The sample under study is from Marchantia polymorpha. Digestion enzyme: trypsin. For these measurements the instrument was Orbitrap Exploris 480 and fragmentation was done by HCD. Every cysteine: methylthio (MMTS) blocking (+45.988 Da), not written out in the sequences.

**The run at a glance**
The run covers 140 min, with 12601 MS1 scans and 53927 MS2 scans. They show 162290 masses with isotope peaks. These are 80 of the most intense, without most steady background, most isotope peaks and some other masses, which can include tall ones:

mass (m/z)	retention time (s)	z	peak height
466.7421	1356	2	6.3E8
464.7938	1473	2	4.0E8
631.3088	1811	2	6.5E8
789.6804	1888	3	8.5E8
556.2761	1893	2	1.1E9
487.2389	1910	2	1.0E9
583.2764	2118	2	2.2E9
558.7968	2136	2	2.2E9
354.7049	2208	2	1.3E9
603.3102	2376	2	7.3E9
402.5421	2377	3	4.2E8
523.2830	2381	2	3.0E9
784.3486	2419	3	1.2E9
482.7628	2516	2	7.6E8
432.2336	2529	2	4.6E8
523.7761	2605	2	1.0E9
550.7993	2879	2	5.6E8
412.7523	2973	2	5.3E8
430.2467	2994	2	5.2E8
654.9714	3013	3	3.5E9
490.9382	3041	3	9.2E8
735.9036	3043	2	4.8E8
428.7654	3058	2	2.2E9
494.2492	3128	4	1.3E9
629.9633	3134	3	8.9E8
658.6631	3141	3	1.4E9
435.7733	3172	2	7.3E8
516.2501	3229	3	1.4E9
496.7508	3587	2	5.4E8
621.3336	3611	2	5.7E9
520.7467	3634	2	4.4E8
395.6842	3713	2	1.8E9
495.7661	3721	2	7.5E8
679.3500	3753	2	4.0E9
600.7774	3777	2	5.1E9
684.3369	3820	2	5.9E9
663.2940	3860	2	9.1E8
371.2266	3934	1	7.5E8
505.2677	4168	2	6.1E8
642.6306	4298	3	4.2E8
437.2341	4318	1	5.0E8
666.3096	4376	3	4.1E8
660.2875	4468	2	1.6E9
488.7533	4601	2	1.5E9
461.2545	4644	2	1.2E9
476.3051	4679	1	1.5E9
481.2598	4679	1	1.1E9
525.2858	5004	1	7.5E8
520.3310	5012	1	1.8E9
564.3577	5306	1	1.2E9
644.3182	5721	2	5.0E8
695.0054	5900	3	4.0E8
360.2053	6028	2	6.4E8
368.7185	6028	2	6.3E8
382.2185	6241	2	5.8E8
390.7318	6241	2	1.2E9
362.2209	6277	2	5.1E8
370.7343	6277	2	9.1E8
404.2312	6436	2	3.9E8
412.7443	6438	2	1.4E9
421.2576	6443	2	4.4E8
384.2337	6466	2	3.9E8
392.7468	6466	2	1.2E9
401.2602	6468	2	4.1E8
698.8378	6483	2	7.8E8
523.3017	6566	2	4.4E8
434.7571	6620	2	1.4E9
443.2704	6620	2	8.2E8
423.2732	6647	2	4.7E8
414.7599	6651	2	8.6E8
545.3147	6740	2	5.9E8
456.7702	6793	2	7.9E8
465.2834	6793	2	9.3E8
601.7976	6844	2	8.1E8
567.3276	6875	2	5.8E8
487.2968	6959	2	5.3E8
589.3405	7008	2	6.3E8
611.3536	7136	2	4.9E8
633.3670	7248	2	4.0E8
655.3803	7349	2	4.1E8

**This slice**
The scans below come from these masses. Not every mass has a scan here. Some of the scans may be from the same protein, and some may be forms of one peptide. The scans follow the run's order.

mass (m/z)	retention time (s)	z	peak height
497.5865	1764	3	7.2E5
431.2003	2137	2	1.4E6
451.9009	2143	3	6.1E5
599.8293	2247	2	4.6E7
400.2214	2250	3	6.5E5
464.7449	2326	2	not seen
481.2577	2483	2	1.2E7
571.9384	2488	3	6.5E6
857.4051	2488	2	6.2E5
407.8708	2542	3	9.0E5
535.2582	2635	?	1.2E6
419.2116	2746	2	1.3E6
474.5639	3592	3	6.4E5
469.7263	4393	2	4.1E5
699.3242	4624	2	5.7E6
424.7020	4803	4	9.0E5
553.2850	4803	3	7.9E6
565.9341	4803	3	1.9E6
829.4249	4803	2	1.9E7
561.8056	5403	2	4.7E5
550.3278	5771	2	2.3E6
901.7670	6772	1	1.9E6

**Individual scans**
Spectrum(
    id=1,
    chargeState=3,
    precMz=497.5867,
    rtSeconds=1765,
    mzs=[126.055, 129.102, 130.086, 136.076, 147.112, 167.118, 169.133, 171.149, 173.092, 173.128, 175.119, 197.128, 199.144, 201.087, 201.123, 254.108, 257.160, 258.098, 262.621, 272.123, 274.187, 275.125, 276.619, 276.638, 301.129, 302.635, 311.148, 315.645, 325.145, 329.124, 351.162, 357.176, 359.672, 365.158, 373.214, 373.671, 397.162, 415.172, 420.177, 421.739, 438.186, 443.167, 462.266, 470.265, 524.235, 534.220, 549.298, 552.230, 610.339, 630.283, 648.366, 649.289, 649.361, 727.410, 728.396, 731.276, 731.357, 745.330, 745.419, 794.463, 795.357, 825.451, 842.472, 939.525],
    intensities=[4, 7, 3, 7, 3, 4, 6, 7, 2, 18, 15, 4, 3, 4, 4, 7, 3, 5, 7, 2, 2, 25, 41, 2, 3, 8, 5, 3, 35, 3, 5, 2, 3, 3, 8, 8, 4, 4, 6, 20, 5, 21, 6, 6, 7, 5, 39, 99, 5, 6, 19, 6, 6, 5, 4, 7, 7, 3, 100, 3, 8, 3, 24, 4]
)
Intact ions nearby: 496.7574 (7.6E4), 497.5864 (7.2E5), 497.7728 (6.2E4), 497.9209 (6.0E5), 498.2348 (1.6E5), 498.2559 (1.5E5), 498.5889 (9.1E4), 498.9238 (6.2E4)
Suggested sequence: HHYNPPPVSSTVR
Match confidence: 99%
Close rivals: -
Identified fragments:
136.08 → imm(Y)
169.13 → int(PV-CO)
173.13 → int(TV-CO)
175.12 → y1
197.13 → int(PV)
201.12 → int(TV)
257.16 → y2-NH3
274.19 → y2
275.13 → b2
276.62 → b4²⁺
301.13 → int(HY)
325.15 → b5²⁺
365.16 → b6-NH3²⁺
373.21 → y7²⁺
373.67 → b6²⁺
415.17 → int(HYN)
420.18 → b3-H2O
421.74 → y8²⁺
438.19 → b3
462.27 → y4
470.27 → y9²⁺
524.24 → a4
534.22 → b4-H2O
549.30 → y5
552.23 → b4
648.37 → y6
649.29 → b5
727.41 → y7-H2O
728.40 → y7-NH3
745.42 → y7
825.45 → y8-NH3
842.47 → y8
939.53 → y9

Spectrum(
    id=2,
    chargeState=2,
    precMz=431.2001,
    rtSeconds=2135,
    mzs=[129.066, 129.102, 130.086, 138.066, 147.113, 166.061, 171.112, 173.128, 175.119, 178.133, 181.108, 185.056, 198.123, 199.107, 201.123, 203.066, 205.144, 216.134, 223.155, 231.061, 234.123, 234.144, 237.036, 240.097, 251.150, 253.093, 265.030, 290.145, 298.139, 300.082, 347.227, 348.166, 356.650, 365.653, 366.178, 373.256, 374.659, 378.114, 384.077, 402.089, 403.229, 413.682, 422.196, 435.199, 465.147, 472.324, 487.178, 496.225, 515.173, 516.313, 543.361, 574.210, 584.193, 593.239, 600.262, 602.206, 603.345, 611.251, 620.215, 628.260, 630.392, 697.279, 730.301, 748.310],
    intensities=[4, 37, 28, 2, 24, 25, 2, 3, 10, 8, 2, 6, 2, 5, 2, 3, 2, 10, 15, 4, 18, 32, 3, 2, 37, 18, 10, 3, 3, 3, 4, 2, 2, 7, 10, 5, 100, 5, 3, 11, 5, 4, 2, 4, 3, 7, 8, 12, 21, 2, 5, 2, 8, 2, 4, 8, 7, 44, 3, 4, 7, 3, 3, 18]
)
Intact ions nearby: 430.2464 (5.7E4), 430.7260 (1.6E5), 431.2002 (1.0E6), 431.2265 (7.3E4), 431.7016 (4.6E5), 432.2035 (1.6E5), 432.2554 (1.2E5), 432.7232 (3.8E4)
Suggested sequence: LHDCLSK
Match confidence: 99%
Close rivals: -
Identified fragments:
129.10 → y1-H2O
130.09 → y1-NH3
147.11 → y1
173.13 → int(LS-CO)
201.12 → int(LS)
216.13 → y2-H2O
223.16 → a2
234.14 → y2
237.04 → int(DC-CO)
251.15 → b2
253.09 → int(HD)
265.03 → int(DC)
347.23 → y3
348.17 → b3-H2O
365.65 → y6-H2O²⁺
366.18 → b3
374.66 → y6²⁺
378.11 → int(DCL)
402.09 → int(HDC)
422.20 → prec-H2O²⁺
465.15 → int(DCLS)
487.18 → a4
496.23 → y4
515.17 → b4
593.24 → y5-H2O
600.26 → a5
611.25 → y5
628.26 → b5
697.28 → b6-H2O
730.30 → y6-H2O
748.31 → y6

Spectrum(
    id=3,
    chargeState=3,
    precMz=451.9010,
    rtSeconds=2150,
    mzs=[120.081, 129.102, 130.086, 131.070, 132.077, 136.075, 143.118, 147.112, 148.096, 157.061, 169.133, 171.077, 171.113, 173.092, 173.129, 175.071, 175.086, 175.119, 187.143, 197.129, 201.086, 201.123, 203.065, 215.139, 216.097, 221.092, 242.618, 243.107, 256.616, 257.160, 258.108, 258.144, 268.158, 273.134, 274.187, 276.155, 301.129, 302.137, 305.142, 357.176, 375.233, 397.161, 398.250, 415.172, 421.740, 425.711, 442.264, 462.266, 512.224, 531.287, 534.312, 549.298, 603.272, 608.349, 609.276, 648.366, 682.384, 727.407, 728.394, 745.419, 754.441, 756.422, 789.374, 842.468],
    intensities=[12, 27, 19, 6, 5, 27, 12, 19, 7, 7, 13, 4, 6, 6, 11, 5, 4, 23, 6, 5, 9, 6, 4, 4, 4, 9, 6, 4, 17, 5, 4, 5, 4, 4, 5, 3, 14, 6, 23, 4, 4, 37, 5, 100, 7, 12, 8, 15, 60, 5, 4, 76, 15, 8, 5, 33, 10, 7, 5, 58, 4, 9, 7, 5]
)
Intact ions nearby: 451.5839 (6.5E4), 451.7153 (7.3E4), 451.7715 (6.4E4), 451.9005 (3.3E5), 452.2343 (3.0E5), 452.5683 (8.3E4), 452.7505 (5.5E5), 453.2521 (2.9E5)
Compared with scan 1, this peptide measures about 137.06 Da lighter. The peaks in common include that scan's y1, y2, y4, y5, y6, y7, y8 and y8²⁺. Shifted by that mass, divided by the ion's charge: that scan's b3 to 301.13 (b2 here), b4 to 415.17 (b3 here), b5 to 512.22 (b4 here), b5²⁺ to 256.62 (b4²⁺ here), b6²⁺ to 305.14 (b5²⁺ here).
Suggested sequence: HYNPPPVSSTVR
Match confidence: 99%
Close rivals: -
Identified fragments:
136.08 → imm(Y)
157.06 → int(SS-H2O)
169.13 → int(PV-CO)
173.13 → int(TV-CO)
175.07 → int(SS)
175.12 → y1
197.13 → int(PV)
201.12 → int(TV)
256.62 → b4²⁺
257.16 → y2-NH3
273.13 → a2
274.19 → y2
301.13 → b2
305.14 → b5²⁺
375.23 → y3
397.16 → b3-H2O
415.17 → b3
421.74 → y8²⁺
462.27 → y4
512.22 → b4
531.29 → y5-H2O
549.30 → y5
609.28 → b5
648.37 → y6
727.41 → y7-H2O
728.39 → y7-NH3
745.42 → y7
842.47 → y8

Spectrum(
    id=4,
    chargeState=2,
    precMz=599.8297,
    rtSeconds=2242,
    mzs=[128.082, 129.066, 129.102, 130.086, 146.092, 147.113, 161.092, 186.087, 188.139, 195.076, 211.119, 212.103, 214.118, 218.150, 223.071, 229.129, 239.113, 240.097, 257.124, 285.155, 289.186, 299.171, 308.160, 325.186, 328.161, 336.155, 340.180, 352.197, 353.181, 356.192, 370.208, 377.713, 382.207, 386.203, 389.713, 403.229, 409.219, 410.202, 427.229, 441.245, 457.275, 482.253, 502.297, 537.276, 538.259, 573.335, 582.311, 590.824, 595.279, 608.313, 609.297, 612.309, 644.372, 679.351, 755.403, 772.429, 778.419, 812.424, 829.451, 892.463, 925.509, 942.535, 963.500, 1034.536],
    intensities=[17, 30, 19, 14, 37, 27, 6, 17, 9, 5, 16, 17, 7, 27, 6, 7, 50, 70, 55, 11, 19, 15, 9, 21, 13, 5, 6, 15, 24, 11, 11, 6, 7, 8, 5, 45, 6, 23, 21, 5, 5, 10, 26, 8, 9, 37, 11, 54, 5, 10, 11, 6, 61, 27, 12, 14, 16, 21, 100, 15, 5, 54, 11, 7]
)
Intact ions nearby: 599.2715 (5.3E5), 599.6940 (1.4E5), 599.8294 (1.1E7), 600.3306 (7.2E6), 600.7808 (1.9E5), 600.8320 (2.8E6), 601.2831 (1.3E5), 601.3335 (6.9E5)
Suggested sequence: QQIGQAAVNAAK
Match confidence: 99%
Close rivals: -
Identified fragments:
129.10 → y1-H2O
130.09 → y1-NH3
147.11 → y1
186.09 → int(GQ)
214.12 → int(VN)
218.15 → y2
229.13 → a2
239.11 → b2-H2O
240.10 → b2-NH3
257.12 → b2
285.16 → int(AVN)
289.19 → y3
299.17 → int(QIG)
328.16 → int(GQAA)
352.20 → b3-H2O
353.18 → b3-NH3
356.19 → int(AAVN)
370.21 → b3
386.20 → y4-NH3
403.23 → y4
409.22 → b4-H2O
410.20 → b4-NH3
427.23 → b4
502.30 → y5
537.28 → b5-H2O
538.26 → b5-NH3
573.34 → y6
590.82 → prec-H2O²⁺
608.31 → b6-H2O
609.30 → b6-NH3
644.37 → y7
679.35 → b7-H2O
755.40 → y8-NH3
772.43 → y8
778.42 → b8-H2O
812.42 → y9-NH3
829.45 → y9
892.46 → b9-H2O
925.51 → y10-NH3
942.54 → y10
963.50 → b10-H2O
1034.54 → b11-H2O

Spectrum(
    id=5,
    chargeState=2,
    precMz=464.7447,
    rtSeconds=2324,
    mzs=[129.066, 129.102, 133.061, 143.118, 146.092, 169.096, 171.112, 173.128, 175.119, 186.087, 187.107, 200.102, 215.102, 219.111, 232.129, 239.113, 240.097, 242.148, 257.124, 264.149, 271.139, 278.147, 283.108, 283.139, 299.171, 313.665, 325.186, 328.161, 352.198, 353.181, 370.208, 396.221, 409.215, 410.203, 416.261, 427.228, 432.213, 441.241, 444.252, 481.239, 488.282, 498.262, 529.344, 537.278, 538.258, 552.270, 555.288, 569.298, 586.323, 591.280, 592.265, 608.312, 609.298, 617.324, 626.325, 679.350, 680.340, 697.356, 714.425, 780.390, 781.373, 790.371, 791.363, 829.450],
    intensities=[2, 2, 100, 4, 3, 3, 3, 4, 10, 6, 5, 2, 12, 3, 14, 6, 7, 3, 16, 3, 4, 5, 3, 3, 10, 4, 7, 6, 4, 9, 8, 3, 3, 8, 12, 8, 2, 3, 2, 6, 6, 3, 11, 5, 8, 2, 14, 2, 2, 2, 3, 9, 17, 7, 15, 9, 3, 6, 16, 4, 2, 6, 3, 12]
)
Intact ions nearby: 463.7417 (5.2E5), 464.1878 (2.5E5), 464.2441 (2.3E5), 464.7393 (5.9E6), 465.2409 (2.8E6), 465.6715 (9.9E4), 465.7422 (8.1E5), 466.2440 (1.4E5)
Compared with scan 4, this peptide measures about 270.17 Da lighter. Recurring here: that scan's b2, b3 and b4. Shifted by that mass: that scan's y4 to 133.06 (y1 here), y5 to 232.13 (y2 here).
Suggested sequence: QQIGQAAVN
Match confidence: 99%
Close rivals: -
Identified fragments:
133.06 → y1
143.12 → int(IG-CO)
171.11 → int(IG)
186.09 → int(GQ)
200.10 → int(QA)
215.10 → y2-NH3
232.13 → y2
239.11 → b2-H2O
240.10 → b2-NH3
242.15 → int(QI)
257.12 → b2
271.14 → int(QAA)
299.17 → int(QIG)
328.16 → int(GQAA)
352.20 → b3-H2O
353.18 → b3-NH3
370.21 → b3
409.22 → b4-H2O
410.20 → b4-NH3
427.23 → b4
537.28 → b5-H2O
538.26 → b5-NH3
555.29 → b5
608.31 → b6-H2O
609.30 → b6-NH3
626.33 → b6
679.35 → b7-H2O
680.34 → b7-NH3
697.36 → b7

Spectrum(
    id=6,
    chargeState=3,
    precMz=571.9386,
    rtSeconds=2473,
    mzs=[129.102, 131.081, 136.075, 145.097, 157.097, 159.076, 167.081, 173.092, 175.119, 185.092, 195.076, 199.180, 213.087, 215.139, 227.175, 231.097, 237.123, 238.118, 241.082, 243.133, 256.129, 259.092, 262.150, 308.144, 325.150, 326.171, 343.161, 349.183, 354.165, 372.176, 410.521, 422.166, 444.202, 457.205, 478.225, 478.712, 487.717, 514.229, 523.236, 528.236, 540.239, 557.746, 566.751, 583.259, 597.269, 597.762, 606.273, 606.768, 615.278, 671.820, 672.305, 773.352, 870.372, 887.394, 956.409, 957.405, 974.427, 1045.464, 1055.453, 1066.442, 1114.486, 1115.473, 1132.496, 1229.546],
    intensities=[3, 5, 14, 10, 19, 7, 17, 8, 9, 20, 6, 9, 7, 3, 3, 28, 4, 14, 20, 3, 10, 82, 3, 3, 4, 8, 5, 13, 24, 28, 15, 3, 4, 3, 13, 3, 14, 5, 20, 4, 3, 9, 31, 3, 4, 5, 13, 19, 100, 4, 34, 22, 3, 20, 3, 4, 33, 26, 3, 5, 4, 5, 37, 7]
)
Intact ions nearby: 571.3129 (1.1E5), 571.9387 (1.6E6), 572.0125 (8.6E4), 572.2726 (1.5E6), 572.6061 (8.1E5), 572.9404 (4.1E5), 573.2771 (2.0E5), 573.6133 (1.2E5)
Suggested sequence: EELLPSASNTGHESSR
Match confidence: 99%
Close rivals: -
Identified fragments:
131.08 → int(SA-CO)
157.10 → int(PS-CO)
159.08 → int(SA)
167.08 → int(PS-H2O)
175.12 → y1
185.09 → int(PS)
199.18 → int(LL-CO)
215.14 → int(EL-CO)
227.18 → int(LL)
231.10 → a2
238.12 → int(PSA-H2O)
241.08 → b2-H2O
243.13 → int(EL)
256.13 → int(PSA)
259.09 → b2
262.15 → y2
308.14 → y5²⁺
343.16 → int(PSAS)
349.18 → y3
354.17 → b3-H2O
372.18 → b3
444.20 → y8²⁺
457.21 → int(PSASN)
478.23 → y4
478.71 → y9-H2O²⁺
487.72 → y9²⁺
514.23 → y10-H2O²⁺
523.24 → y10²⁺
557.75 → y11-H2O²⁺
566.75 → y11²⁺
597.27 → y5-H2O
606.27 → y12-H2O²⁺
606.77 → y12-NH3²⁺
615.28 → y5
671.82 → y13²⁺
672.31 → y6
773.35 → y7
870.37 → y8-NH3
887.39 → y8
956.41 → y9-H2O
957.41 → y9-NH3
974.43 → y9
1045.46 → y10
1114.49 → y11-H2O
1115.47 → y11-NH3
1132.50 → y11
1229.55 → y12

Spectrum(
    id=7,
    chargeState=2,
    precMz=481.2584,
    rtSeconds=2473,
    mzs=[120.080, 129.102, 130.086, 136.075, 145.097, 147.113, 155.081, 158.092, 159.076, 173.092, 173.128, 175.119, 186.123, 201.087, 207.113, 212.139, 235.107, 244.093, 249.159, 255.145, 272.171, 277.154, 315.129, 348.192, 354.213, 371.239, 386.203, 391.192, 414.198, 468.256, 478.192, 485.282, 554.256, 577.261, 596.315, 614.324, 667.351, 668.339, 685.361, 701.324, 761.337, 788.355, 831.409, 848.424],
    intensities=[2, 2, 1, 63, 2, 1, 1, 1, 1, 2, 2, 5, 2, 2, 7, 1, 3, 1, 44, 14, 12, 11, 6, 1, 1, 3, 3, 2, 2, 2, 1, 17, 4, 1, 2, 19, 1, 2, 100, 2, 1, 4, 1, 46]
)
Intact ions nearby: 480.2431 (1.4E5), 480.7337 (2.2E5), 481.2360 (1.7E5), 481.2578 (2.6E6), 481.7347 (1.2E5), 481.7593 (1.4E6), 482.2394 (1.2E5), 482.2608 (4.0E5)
Suggested sequence: IYAENVPR
Match confidence: 99%
Close rivals: -
Identified fragments:
136.08 → imm(Y)
158.09 → y1-NH3
173.09 → int(AE-CO)
175.12 → y1
201.09 → int(AE)
207.11 → int(YA-CO)
235.11 → int(YA)
244.09 → int(EN)
249.16 → a2
255.15 → y2-NH3
272.17 → y2
277.15 → b2
315.13 → int(AEN)
348.19 → b3
354.21 → y3-NH3
371.24 → y3
414.20 → int(AENV)
468.26 → y4-NH3
478.19 → int(YAEN)
485.28 → y4
596.32 → y5-H2O
614.32 → y5
667.35 → y6-H2O
668.34 → y6-NH3
685.36 → y6
848.42 → y7

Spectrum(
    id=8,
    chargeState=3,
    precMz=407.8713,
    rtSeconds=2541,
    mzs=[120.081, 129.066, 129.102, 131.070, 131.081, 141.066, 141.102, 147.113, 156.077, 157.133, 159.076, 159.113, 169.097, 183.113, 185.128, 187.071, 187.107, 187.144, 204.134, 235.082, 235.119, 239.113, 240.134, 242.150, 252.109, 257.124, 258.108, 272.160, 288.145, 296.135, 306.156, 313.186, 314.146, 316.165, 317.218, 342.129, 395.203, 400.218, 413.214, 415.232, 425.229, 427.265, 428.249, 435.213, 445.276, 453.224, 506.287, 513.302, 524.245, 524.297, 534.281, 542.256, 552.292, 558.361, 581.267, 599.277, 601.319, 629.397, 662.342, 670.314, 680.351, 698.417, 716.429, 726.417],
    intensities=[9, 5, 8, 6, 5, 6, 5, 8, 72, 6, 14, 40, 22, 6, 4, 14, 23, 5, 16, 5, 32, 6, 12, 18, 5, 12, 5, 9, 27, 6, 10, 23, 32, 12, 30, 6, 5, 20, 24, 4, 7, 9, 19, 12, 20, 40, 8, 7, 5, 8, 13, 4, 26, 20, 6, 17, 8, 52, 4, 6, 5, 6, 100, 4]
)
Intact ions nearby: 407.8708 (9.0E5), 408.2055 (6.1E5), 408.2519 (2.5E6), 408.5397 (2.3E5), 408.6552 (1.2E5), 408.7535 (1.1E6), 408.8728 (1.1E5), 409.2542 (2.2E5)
Suggested sequence: HPAFVAGEVGTH
Match confidence: 99%
Close rivals: -
Identified fragments:
120.08 → imm(F)
129.07 → y2²⁺
156.08 → y1
235.12 → b2
239.11 → y2-H2O
257.12 → y2
258.11 → int(AGE)
288.15 → b3-H2O
296.14 → y3-H2O
306.16 → b3
314.15 → y3
316.17 → int(PAF)
395.20 → y4-H2O
413.21 → y4
415.23 → int(PAFV)
425.23 → a4
435.21 → b4-H2O
453.22 → b4
524.25 → y5-H2O
524.30 → a5
534.28 → b5-H2O
542.26 → y5
552.29 → b5
581.27 → y6-H2O
599.28 → y6
662.34 → b7-H2O
670.31 → y7
680.35 → b7

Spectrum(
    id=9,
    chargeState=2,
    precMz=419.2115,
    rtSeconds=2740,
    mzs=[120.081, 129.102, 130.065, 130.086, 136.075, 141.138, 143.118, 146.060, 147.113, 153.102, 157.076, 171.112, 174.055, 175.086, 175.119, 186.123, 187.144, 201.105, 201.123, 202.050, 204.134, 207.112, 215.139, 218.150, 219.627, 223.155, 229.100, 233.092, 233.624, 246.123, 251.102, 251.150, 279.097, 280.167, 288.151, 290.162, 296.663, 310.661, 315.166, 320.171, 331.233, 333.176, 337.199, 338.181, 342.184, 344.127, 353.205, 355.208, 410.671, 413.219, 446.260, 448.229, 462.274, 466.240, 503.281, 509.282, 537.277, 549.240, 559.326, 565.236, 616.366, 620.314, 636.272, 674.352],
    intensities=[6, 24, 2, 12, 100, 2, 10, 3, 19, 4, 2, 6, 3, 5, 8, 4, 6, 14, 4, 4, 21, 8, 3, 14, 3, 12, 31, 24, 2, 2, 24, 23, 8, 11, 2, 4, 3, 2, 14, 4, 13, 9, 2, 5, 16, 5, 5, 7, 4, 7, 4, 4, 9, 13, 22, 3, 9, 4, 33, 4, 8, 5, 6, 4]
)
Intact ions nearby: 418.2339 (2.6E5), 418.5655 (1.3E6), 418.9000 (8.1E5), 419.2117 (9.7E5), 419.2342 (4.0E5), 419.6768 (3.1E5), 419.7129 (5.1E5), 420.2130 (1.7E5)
Suggested sequence: YDPMIAK
Match confidence: 99%
Close rivals: -
Identified fragments:
129.10 → y1-H2O
130.09 → y1-NH3
136.08 → imm(Y)
147.11 → y1
201.12 → y2-NH3
218.15 → y2
251.10 → a2
279.10 → b2
280.17 → y5²⁺
331.23 → y3
342.18 → int(PMI)
344.13 → int(DPM)
413.22 → int(PMIA)
462.27 → y4
559.33 → y5
674.35 → y6

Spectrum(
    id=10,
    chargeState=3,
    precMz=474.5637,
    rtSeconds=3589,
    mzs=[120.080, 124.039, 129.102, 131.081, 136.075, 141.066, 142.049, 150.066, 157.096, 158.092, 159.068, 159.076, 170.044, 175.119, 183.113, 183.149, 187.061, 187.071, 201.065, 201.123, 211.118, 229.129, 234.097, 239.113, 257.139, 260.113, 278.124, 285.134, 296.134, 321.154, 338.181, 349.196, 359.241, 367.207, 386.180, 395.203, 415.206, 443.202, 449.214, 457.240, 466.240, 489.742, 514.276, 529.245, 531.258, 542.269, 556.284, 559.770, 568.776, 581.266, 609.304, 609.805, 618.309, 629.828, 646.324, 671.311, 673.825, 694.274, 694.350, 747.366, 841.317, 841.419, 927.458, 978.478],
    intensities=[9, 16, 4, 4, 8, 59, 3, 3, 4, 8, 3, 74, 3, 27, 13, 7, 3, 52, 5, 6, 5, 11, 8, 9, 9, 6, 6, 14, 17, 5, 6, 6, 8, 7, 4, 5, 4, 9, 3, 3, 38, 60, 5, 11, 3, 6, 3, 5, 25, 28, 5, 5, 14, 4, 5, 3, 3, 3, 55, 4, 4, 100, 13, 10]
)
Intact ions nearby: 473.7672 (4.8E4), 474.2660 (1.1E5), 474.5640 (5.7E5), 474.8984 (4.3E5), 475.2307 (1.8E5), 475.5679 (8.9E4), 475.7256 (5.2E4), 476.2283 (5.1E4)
Suggested sequence: GEVGTHFIDQYR
Match confidence: 99%
Close rivals: -
Identified fragments:
120.08 → imm(F)
129.10 → int(VG-CO)
136.08 → imm(Y)
157.10 → int(VG)
158.09 → y1-NH3
159.08 → a2
175.12 → y1
187.07 → b2
211.12 → int(TH-CO)
239.11 → int(TH)
257.14 → int(HF-CO)
278.12 → int(GTH-H2O)
285.13 → int(HF)
296.13 → int(GTH)
321.15 → y2-NH3
338.18 → y2
386.18 → int(THF)
395.20 → int(VGTH)
443.20 → int(GTHF)
449.21 → y3-NH3
466.24 → y3
489.74 → y7²⁺
531.26 → y8-H2O²⁺
559.77 → y9-H2O²⁺
568.78 → y9²⁺
581.27 → b6
609.30 → y10-H2O²⁺
609.81 → y10-H2O²⁺+i
618.31 → y10²⁺
673.83 → y11-H2O²⁺
694.35 → y5
841.42 → b8
978.48 → y7

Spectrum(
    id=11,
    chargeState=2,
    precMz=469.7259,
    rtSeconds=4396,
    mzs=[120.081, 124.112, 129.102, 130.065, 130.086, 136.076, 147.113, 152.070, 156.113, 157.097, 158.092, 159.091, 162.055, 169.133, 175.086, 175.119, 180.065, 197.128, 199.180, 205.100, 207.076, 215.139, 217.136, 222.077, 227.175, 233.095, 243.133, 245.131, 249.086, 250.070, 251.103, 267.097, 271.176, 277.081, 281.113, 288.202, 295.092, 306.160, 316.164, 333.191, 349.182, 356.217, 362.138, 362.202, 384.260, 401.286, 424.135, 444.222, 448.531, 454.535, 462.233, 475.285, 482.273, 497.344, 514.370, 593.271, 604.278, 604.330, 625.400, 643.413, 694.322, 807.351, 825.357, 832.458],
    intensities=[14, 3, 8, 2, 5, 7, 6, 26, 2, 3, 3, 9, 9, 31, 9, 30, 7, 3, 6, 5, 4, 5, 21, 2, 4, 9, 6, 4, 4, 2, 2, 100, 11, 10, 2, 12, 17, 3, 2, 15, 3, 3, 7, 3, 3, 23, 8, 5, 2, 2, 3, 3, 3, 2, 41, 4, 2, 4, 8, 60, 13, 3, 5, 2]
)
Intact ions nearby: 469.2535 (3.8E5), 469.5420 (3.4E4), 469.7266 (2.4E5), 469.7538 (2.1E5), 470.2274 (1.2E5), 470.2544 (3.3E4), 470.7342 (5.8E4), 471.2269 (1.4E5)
Suggested sequence: LMTMEWK
Match confidence: 95%
Close rivals: -
Identified fragments:
129.10 → y1-H2O
130.09 → y1-NH3
147.11 → y1
159.09 → imm(W)
217.14 → a2
245.13 → b2
316.16 → y2-NH3
333.19 → y2
444.22 → y3-H2O
462.23 → y3
593.27 → y4
694.32 → y5
807.35 → y6-H2O
825.36 → y6

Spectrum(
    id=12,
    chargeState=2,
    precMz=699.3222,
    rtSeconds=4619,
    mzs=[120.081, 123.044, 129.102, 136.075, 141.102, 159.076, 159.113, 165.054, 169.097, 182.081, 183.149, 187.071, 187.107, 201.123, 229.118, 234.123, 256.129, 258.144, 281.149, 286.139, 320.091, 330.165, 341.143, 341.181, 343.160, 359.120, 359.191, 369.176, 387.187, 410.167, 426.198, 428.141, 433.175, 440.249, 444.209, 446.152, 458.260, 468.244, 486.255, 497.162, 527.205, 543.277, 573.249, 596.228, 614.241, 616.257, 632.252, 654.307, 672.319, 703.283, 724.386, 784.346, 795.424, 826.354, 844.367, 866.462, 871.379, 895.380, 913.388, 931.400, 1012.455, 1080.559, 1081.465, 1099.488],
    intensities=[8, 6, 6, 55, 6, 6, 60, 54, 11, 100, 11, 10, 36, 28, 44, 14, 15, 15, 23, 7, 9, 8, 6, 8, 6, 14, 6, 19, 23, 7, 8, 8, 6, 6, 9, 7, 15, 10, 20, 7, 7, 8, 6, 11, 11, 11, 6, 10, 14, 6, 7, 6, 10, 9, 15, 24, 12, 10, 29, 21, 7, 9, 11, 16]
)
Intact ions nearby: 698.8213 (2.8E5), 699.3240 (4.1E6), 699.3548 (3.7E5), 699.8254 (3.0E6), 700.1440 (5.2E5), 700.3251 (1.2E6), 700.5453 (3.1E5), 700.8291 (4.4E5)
Suggested sequence: VETGVGEGDSVSVY
Match confidence: 99%
Close rivals: -
Identified fragments:
136.08 → imm(Y)
159.08 → int(TG)
159.11 → int(SV-CO)
169.10 → int(SV-H2O)
182.08 → y1
187.07 → int(GE)
187.11 → int(SV)
201.12 → a2
229.12 → b2
258.14 → int(TGV)
281.15 → y2
286.14 → int(VGE)
330.17 → b3
343.16 → int(GVGE)
359.12 → int(GEGD)
359.19 → a4
369.18 → b4-H2O
387.19 → b4
458.26 → a5
468.24 → b5-H2O
486.26 → b5
543.28 → b6
654.31 → b7-H2O
672.32 → b7
826.35 → b9-H2O
844.37 → b9
913.39 → b10-H2O
931.40 → b10
1012.46 → b11-H2O
1099.49 → b12-H2O

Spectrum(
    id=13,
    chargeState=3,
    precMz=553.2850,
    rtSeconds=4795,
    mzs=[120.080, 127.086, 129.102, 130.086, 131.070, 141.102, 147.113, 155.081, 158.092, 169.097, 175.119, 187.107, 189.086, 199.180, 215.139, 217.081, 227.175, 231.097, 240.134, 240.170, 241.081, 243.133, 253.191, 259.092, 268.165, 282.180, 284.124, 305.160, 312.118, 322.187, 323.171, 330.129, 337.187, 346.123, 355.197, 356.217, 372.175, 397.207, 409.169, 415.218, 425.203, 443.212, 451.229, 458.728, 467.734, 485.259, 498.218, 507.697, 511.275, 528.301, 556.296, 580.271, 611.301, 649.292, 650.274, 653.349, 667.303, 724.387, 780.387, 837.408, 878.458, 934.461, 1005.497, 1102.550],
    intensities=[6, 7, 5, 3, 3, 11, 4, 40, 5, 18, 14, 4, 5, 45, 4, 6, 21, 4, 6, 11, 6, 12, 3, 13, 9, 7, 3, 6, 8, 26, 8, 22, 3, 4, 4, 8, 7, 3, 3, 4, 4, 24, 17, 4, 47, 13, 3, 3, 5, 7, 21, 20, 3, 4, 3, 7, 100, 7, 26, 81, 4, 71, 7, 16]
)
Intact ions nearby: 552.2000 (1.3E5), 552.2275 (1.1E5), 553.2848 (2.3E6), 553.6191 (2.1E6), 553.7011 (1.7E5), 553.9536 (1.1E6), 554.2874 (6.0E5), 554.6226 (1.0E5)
Suggested sequence: IIEEAPAPGISEEFR
Match confidence: 99%
Close rivals: -
Identified fragments:
120.08 → imm(F)
127.09 → int(PG-CO)
141.10 → int(AP-CO)
155.08 → int(PG)
158.09 → y1-NH3
169.10 → int(AP)
175.12 → y1
189.09 → int(SE-CO)
199.18 → a2
215.14 → int(IE-CO)
217.08 → int(SE)
227.18 → b2
231.10 → int(EE-CO)
240.13 → int(APA)
241.08 → int(EE-H2O)
243.13 → int(IE)
259.09 → int(EE)
268.17 → int(PGI)
305.16 → y2-NH3
312.12 → int(EEA-H2O)
322.19 → y2
323.17 → int(PAPG)
330.13 → int(EEA)
337.19 → int(APAP)
346.12 → int(SEE)
355.20 → int(PGIS)
356.22 → b3
372.18 → int(IEE)
443.21 → int(IEEA)
451.23 → y3
458.73 → y8-H2O²⁺
467.73 → y8²⁺
485.26 → b4
528.30 → a5
556.30 → b5
580.27 → y4
649.29 → y5-H2O
650.27 → y5-NH3
653.35 → b6
667.30 → y5
724.39 → b7
780.39 → y6
837.41 → y7
878.46 → b9
934.46 → y8
1005.50 → y9
1102.55 → y10

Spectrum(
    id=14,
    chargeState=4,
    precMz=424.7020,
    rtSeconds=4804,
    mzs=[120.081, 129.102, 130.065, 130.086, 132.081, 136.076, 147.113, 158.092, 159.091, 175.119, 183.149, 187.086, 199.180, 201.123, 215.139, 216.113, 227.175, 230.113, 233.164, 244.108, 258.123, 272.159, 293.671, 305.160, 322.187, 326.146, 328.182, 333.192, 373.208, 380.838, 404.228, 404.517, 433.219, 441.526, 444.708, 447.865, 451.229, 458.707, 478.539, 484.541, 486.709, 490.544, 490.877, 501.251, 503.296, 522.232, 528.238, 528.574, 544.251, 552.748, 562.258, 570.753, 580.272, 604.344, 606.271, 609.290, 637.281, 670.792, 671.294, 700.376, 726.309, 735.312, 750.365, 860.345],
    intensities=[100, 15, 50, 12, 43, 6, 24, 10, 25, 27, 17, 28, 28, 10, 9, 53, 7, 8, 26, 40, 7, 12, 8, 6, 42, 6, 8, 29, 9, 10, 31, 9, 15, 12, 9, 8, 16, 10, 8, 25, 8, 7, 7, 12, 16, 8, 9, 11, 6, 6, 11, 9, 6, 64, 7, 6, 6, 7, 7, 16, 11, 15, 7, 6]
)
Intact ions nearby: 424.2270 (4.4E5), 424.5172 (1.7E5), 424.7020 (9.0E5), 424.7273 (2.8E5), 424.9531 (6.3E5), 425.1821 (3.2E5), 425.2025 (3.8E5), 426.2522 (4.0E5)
Compared with scan 13, the neutral mass is about 37.95 Da heavier. Recurring here: that scan's b2, y1, y2 and y3. Moved by the same mass, divided by the ion's charge: that scan's y8²⁺ to 486.71.
Suggested sequence: IIEEAPAPGISEEFR with a calcium ion in place of two protons (+37.947 Da); the site is not settled
Match confidence: 90%
Close rivals: -
Identified fragments:
120.08 → imm(F)
158.09 → y1-NH3
175.12 → y1
199.18 → a2
227.18 → b2
305.16 → y2-NH3
322.19 → y2
433.22 → y3-H2O
451.23 → y3
486.71 → y8²⁺
522.23 → y9²⁺
570.75 → y10²⁺
606.27 → y11²⁺
670.79 → y12²⁺
671.29 → y12²⁺+i
726.31 → y13-H2O²⁺
735.31 → y13²⁺

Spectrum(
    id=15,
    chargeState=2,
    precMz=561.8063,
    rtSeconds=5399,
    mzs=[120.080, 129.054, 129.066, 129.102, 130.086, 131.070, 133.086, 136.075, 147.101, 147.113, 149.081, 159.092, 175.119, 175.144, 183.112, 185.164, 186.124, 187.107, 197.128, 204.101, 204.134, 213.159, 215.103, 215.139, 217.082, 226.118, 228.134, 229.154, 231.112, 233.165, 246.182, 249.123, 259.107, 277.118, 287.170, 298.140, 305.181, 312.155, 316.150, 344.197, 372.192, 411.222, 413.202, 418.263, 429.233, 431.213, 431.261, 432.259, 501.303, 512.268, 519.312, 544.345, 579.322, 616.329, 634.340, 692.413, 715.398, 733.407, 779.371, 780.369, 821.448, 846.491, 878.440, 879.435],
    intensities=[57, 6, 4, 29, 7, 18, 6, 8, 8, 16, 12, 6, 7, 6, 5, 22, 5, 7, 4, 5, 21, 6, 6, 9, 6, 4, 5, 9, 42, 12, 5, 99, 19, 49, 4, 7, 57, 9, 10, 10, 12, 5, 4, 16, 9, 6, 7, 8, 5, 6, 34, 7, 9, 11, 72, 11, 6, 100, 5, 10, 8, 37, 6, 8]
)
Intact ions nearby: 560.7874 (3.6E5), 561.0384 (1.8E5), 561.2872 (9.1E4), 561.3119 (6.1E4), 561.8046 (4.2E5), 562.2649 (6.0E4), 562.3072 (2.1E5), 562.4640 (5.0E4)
Suggested sequence: EFIVDTLTGK
Match confidence: 99%
Close rivals: -
Identified fragments:
120.08 → imm(F)
129.10 → y1-H2O
130.09 → y1-NH3
147.11 → y1
185.16 → int(IV-CO)
186.12 → y2-H2O
187.11 → y2-NH3
197.13 → int(TL-H2O)
204.13 → y2
213.16 → int(IV)
215.10 → int(VD)
215.14 → int(TL)
217.08 → int(DT)
249.12 → a2
259.11 → b2-H2O
277.12 → b2
287.17 → y3-H2O
298.14 → int(VDT-H2O)
305.18 → y3
316.15 → int(VDT)
372.19 → b3-H2O
418.26 → y4
429.23 → int(IVDT)
431.21 → int(DTLT)
501.30 → y5-H2O
519.31 → y5
616.33 → y6-H2O
634.34 → y6
715.40 → y7-H2O
733.41 → y7
846.49 → y8

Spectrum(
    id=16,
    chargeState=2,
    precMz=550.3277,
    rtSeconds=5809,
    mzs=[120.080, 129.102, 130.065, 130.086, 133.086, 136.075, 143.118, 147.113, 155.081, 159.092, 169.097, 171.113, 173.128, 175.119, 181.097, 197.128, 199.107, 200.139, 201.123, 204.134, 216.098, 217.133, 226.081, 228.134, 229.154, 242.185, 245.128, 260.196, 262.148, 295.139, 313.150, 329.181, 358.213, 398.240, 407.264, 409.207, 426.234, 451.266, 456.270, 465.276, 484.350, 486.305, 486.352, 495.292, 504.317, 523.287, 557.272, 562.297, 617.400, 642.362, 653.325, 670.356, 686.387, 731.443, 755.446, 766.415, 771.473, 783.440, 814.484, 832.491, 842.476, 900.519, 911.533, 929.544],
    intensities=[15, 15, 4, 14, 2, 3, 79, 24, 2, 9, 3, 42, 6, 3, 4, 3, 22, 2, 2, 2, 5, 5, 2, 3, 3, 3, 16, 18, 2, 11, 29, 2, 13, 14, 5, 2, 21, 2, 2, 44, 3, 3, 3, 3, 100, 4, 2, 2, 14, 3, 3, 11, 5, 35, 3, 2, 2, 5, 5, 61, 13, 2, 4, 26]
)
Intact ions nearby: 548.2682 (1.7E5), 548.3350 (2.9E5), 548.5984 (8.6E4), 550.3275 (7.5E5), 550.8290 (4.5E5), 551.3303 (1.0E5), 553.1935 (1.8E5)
Suggested sequence: GLPTNIPFLK
Match confidence: 99%
Close rivals: -
Identified fragments:
120.08 → imm(F)
129.10 → y1-H2O
130.09 → y1-NH3
143.12 → a2
147.11 → y1
171.11 → b2
181.10 → int(PT-H2O)
199.11 → int(PT)
200.14 → int(NI-CO)
216.10 → int(TN)
217.13 → int(PF-CO)
228.13 → int(NI)
242.19 → y2-H2O
245.13 → int(PF)
260.20 → y2
295.14 → int(PTN-H2O)
313.15 → int(PTN)
329.18 → int(TNI)
358.21 → int(IPF)
407.26 → y3
426.23 → int(LPTN)
456.27 → y8-H2O²⁺
465.28 → y8²⁺
486.31 → y4-H2O
504.32 → y4
523.29 → int(PTNIP)
617.40 → y5
670.36 → int(PTNIPF)
731.44 → y6
814.48 → y7-H2O
832.49 → y7
911.53 → y8-H2O
929.54 → y8

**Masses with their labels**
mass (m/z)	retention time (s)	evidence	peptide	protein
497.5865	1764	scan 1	HHYNPPPVSSTVR	Methylcrotonoyl-CoA carboxylase subunit alpha, mitochondrial (A0A176W0T2)
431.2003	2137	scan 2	LHDCLSK	Methylcrotonoyl-CoA carboxylase subunit alpha, mitochondrial (A0A176W0T2)
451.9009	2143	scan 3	HYNPPPVSSTVR	Methylcrotonoyl-CoA carboxylase subunit alpha, mitochondrial (A0A176W0T2)
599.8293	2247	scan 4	QQIGQAAVNAAK	Methylcrotonoyl-CoA carboxylase subunit alpha, mitochondrial (A0A176W0T2)
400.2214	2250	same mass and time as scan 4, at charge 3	QQIGQAAVNAAK	Methylcrotonoyl-CoA carboxylase subunit alpha, mitochondrial (A0A176W0T2)
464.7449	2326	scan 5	QQIGQAAVN	Methylcrotonoyl-CoA carboxylase subunit alpha, mitochondrial (A0A176W0T2)
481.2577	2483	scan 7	IYAENVPR	Methylcrotonoyl-CoA carboxylase subunit alpha, mitochondrial (A0A176W0T2)
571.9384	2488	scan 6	EELLPSASNTGHESSR	Methylcrotonoyl-CoA carboxylase subunit alpha, mitochondrial (A0A176W0T2)
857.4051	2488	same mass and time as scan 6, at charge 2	EELLPSASNTGHESSR	Methylcrotonoyl-CoA carboxylase subunit alpha, mitochondrial (A0A176W0T2)
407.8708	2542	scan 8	HPAFVAGEVGTH	Methylcrotonoyl-CoA carboxylase subunit alpha, mitochondrial (A0A176W0T2)
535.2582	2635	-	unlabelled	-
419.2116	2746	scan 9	YDPMIAK	Methylcrotonoyl-CoA carboxylase subunit alpha, mitochondrial (A0A176W0T2)
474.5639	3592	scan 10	GEVGTHFIDQYR	Methylcrotonoyl-CoA carboxylase subunit alpha, mitochondrial (A0A176W0T2)
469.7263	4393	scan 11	LMTMEWK	Methylcrotonoyl-CoA carboxylase subunit alpha, mitochondrial (A0A176W0T2)
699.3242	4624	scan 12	VETGVGEGDSVSVY	Methylcrotonoyl-CoA carboxylase subunit alpha, mitochondrial (A0A176W0T2)
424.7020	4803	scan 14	IIEEAPAPGISEEFR and a calcium ion in place of two protons (+37.947 Da), position not fixed by the fragments	Methylcrotonoyl-CoA carboxylase subunit alpha, mitochondrial (A0A176W0T2)
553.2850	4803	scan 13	IIEEAPAPGISEEFR	Methylcrotonoyl-CoA carboxylase subunit alpha, mitochondrial (A0A176W0T2)
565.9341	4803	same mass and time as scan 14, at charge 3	IIEEAPAPGISEEFR and a calcium ion in place of two protons (+37.947 Da), position not fixed by the fragments	Methylcrotonoyl-CoA carboxylase subunit alpha, mitochondrial (A0A176W0T2)
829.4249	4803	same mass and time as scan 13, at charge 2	IIEEAPAPGISEEFR	Methylcrotonoyl-CoA carboxylase subunit alpha, mitochondrial (A0A176W0T2)
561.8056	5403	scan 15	EFIVDTLTGK	Methylcrotonoyl-CoA carboxylase subunit alpha, mitochondrial (A0A176W0T2)
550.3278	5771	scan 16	GLPTNIPFLK	Methylcrotonoyl-CoA carboxylase subunit alpha, mitochondrial (A0A176W0T2)
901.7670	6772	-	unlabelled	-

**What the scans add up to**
- Scans 1, 2, 3, 4, 5, 6, 7, 8, 9, 10, 11, 12, 13, 14, 15 and 16: 15 peptides of Methylcrotonoyl-CoA carboxylase subunit alpha, mitochondrial (AXG93_3437s1140, A0A176W0T2). These scans cover residues 313-339, 350-359, 415-422, 432-465, 480-486, 491-500, 505-538 and 597-603 of its 803 residues.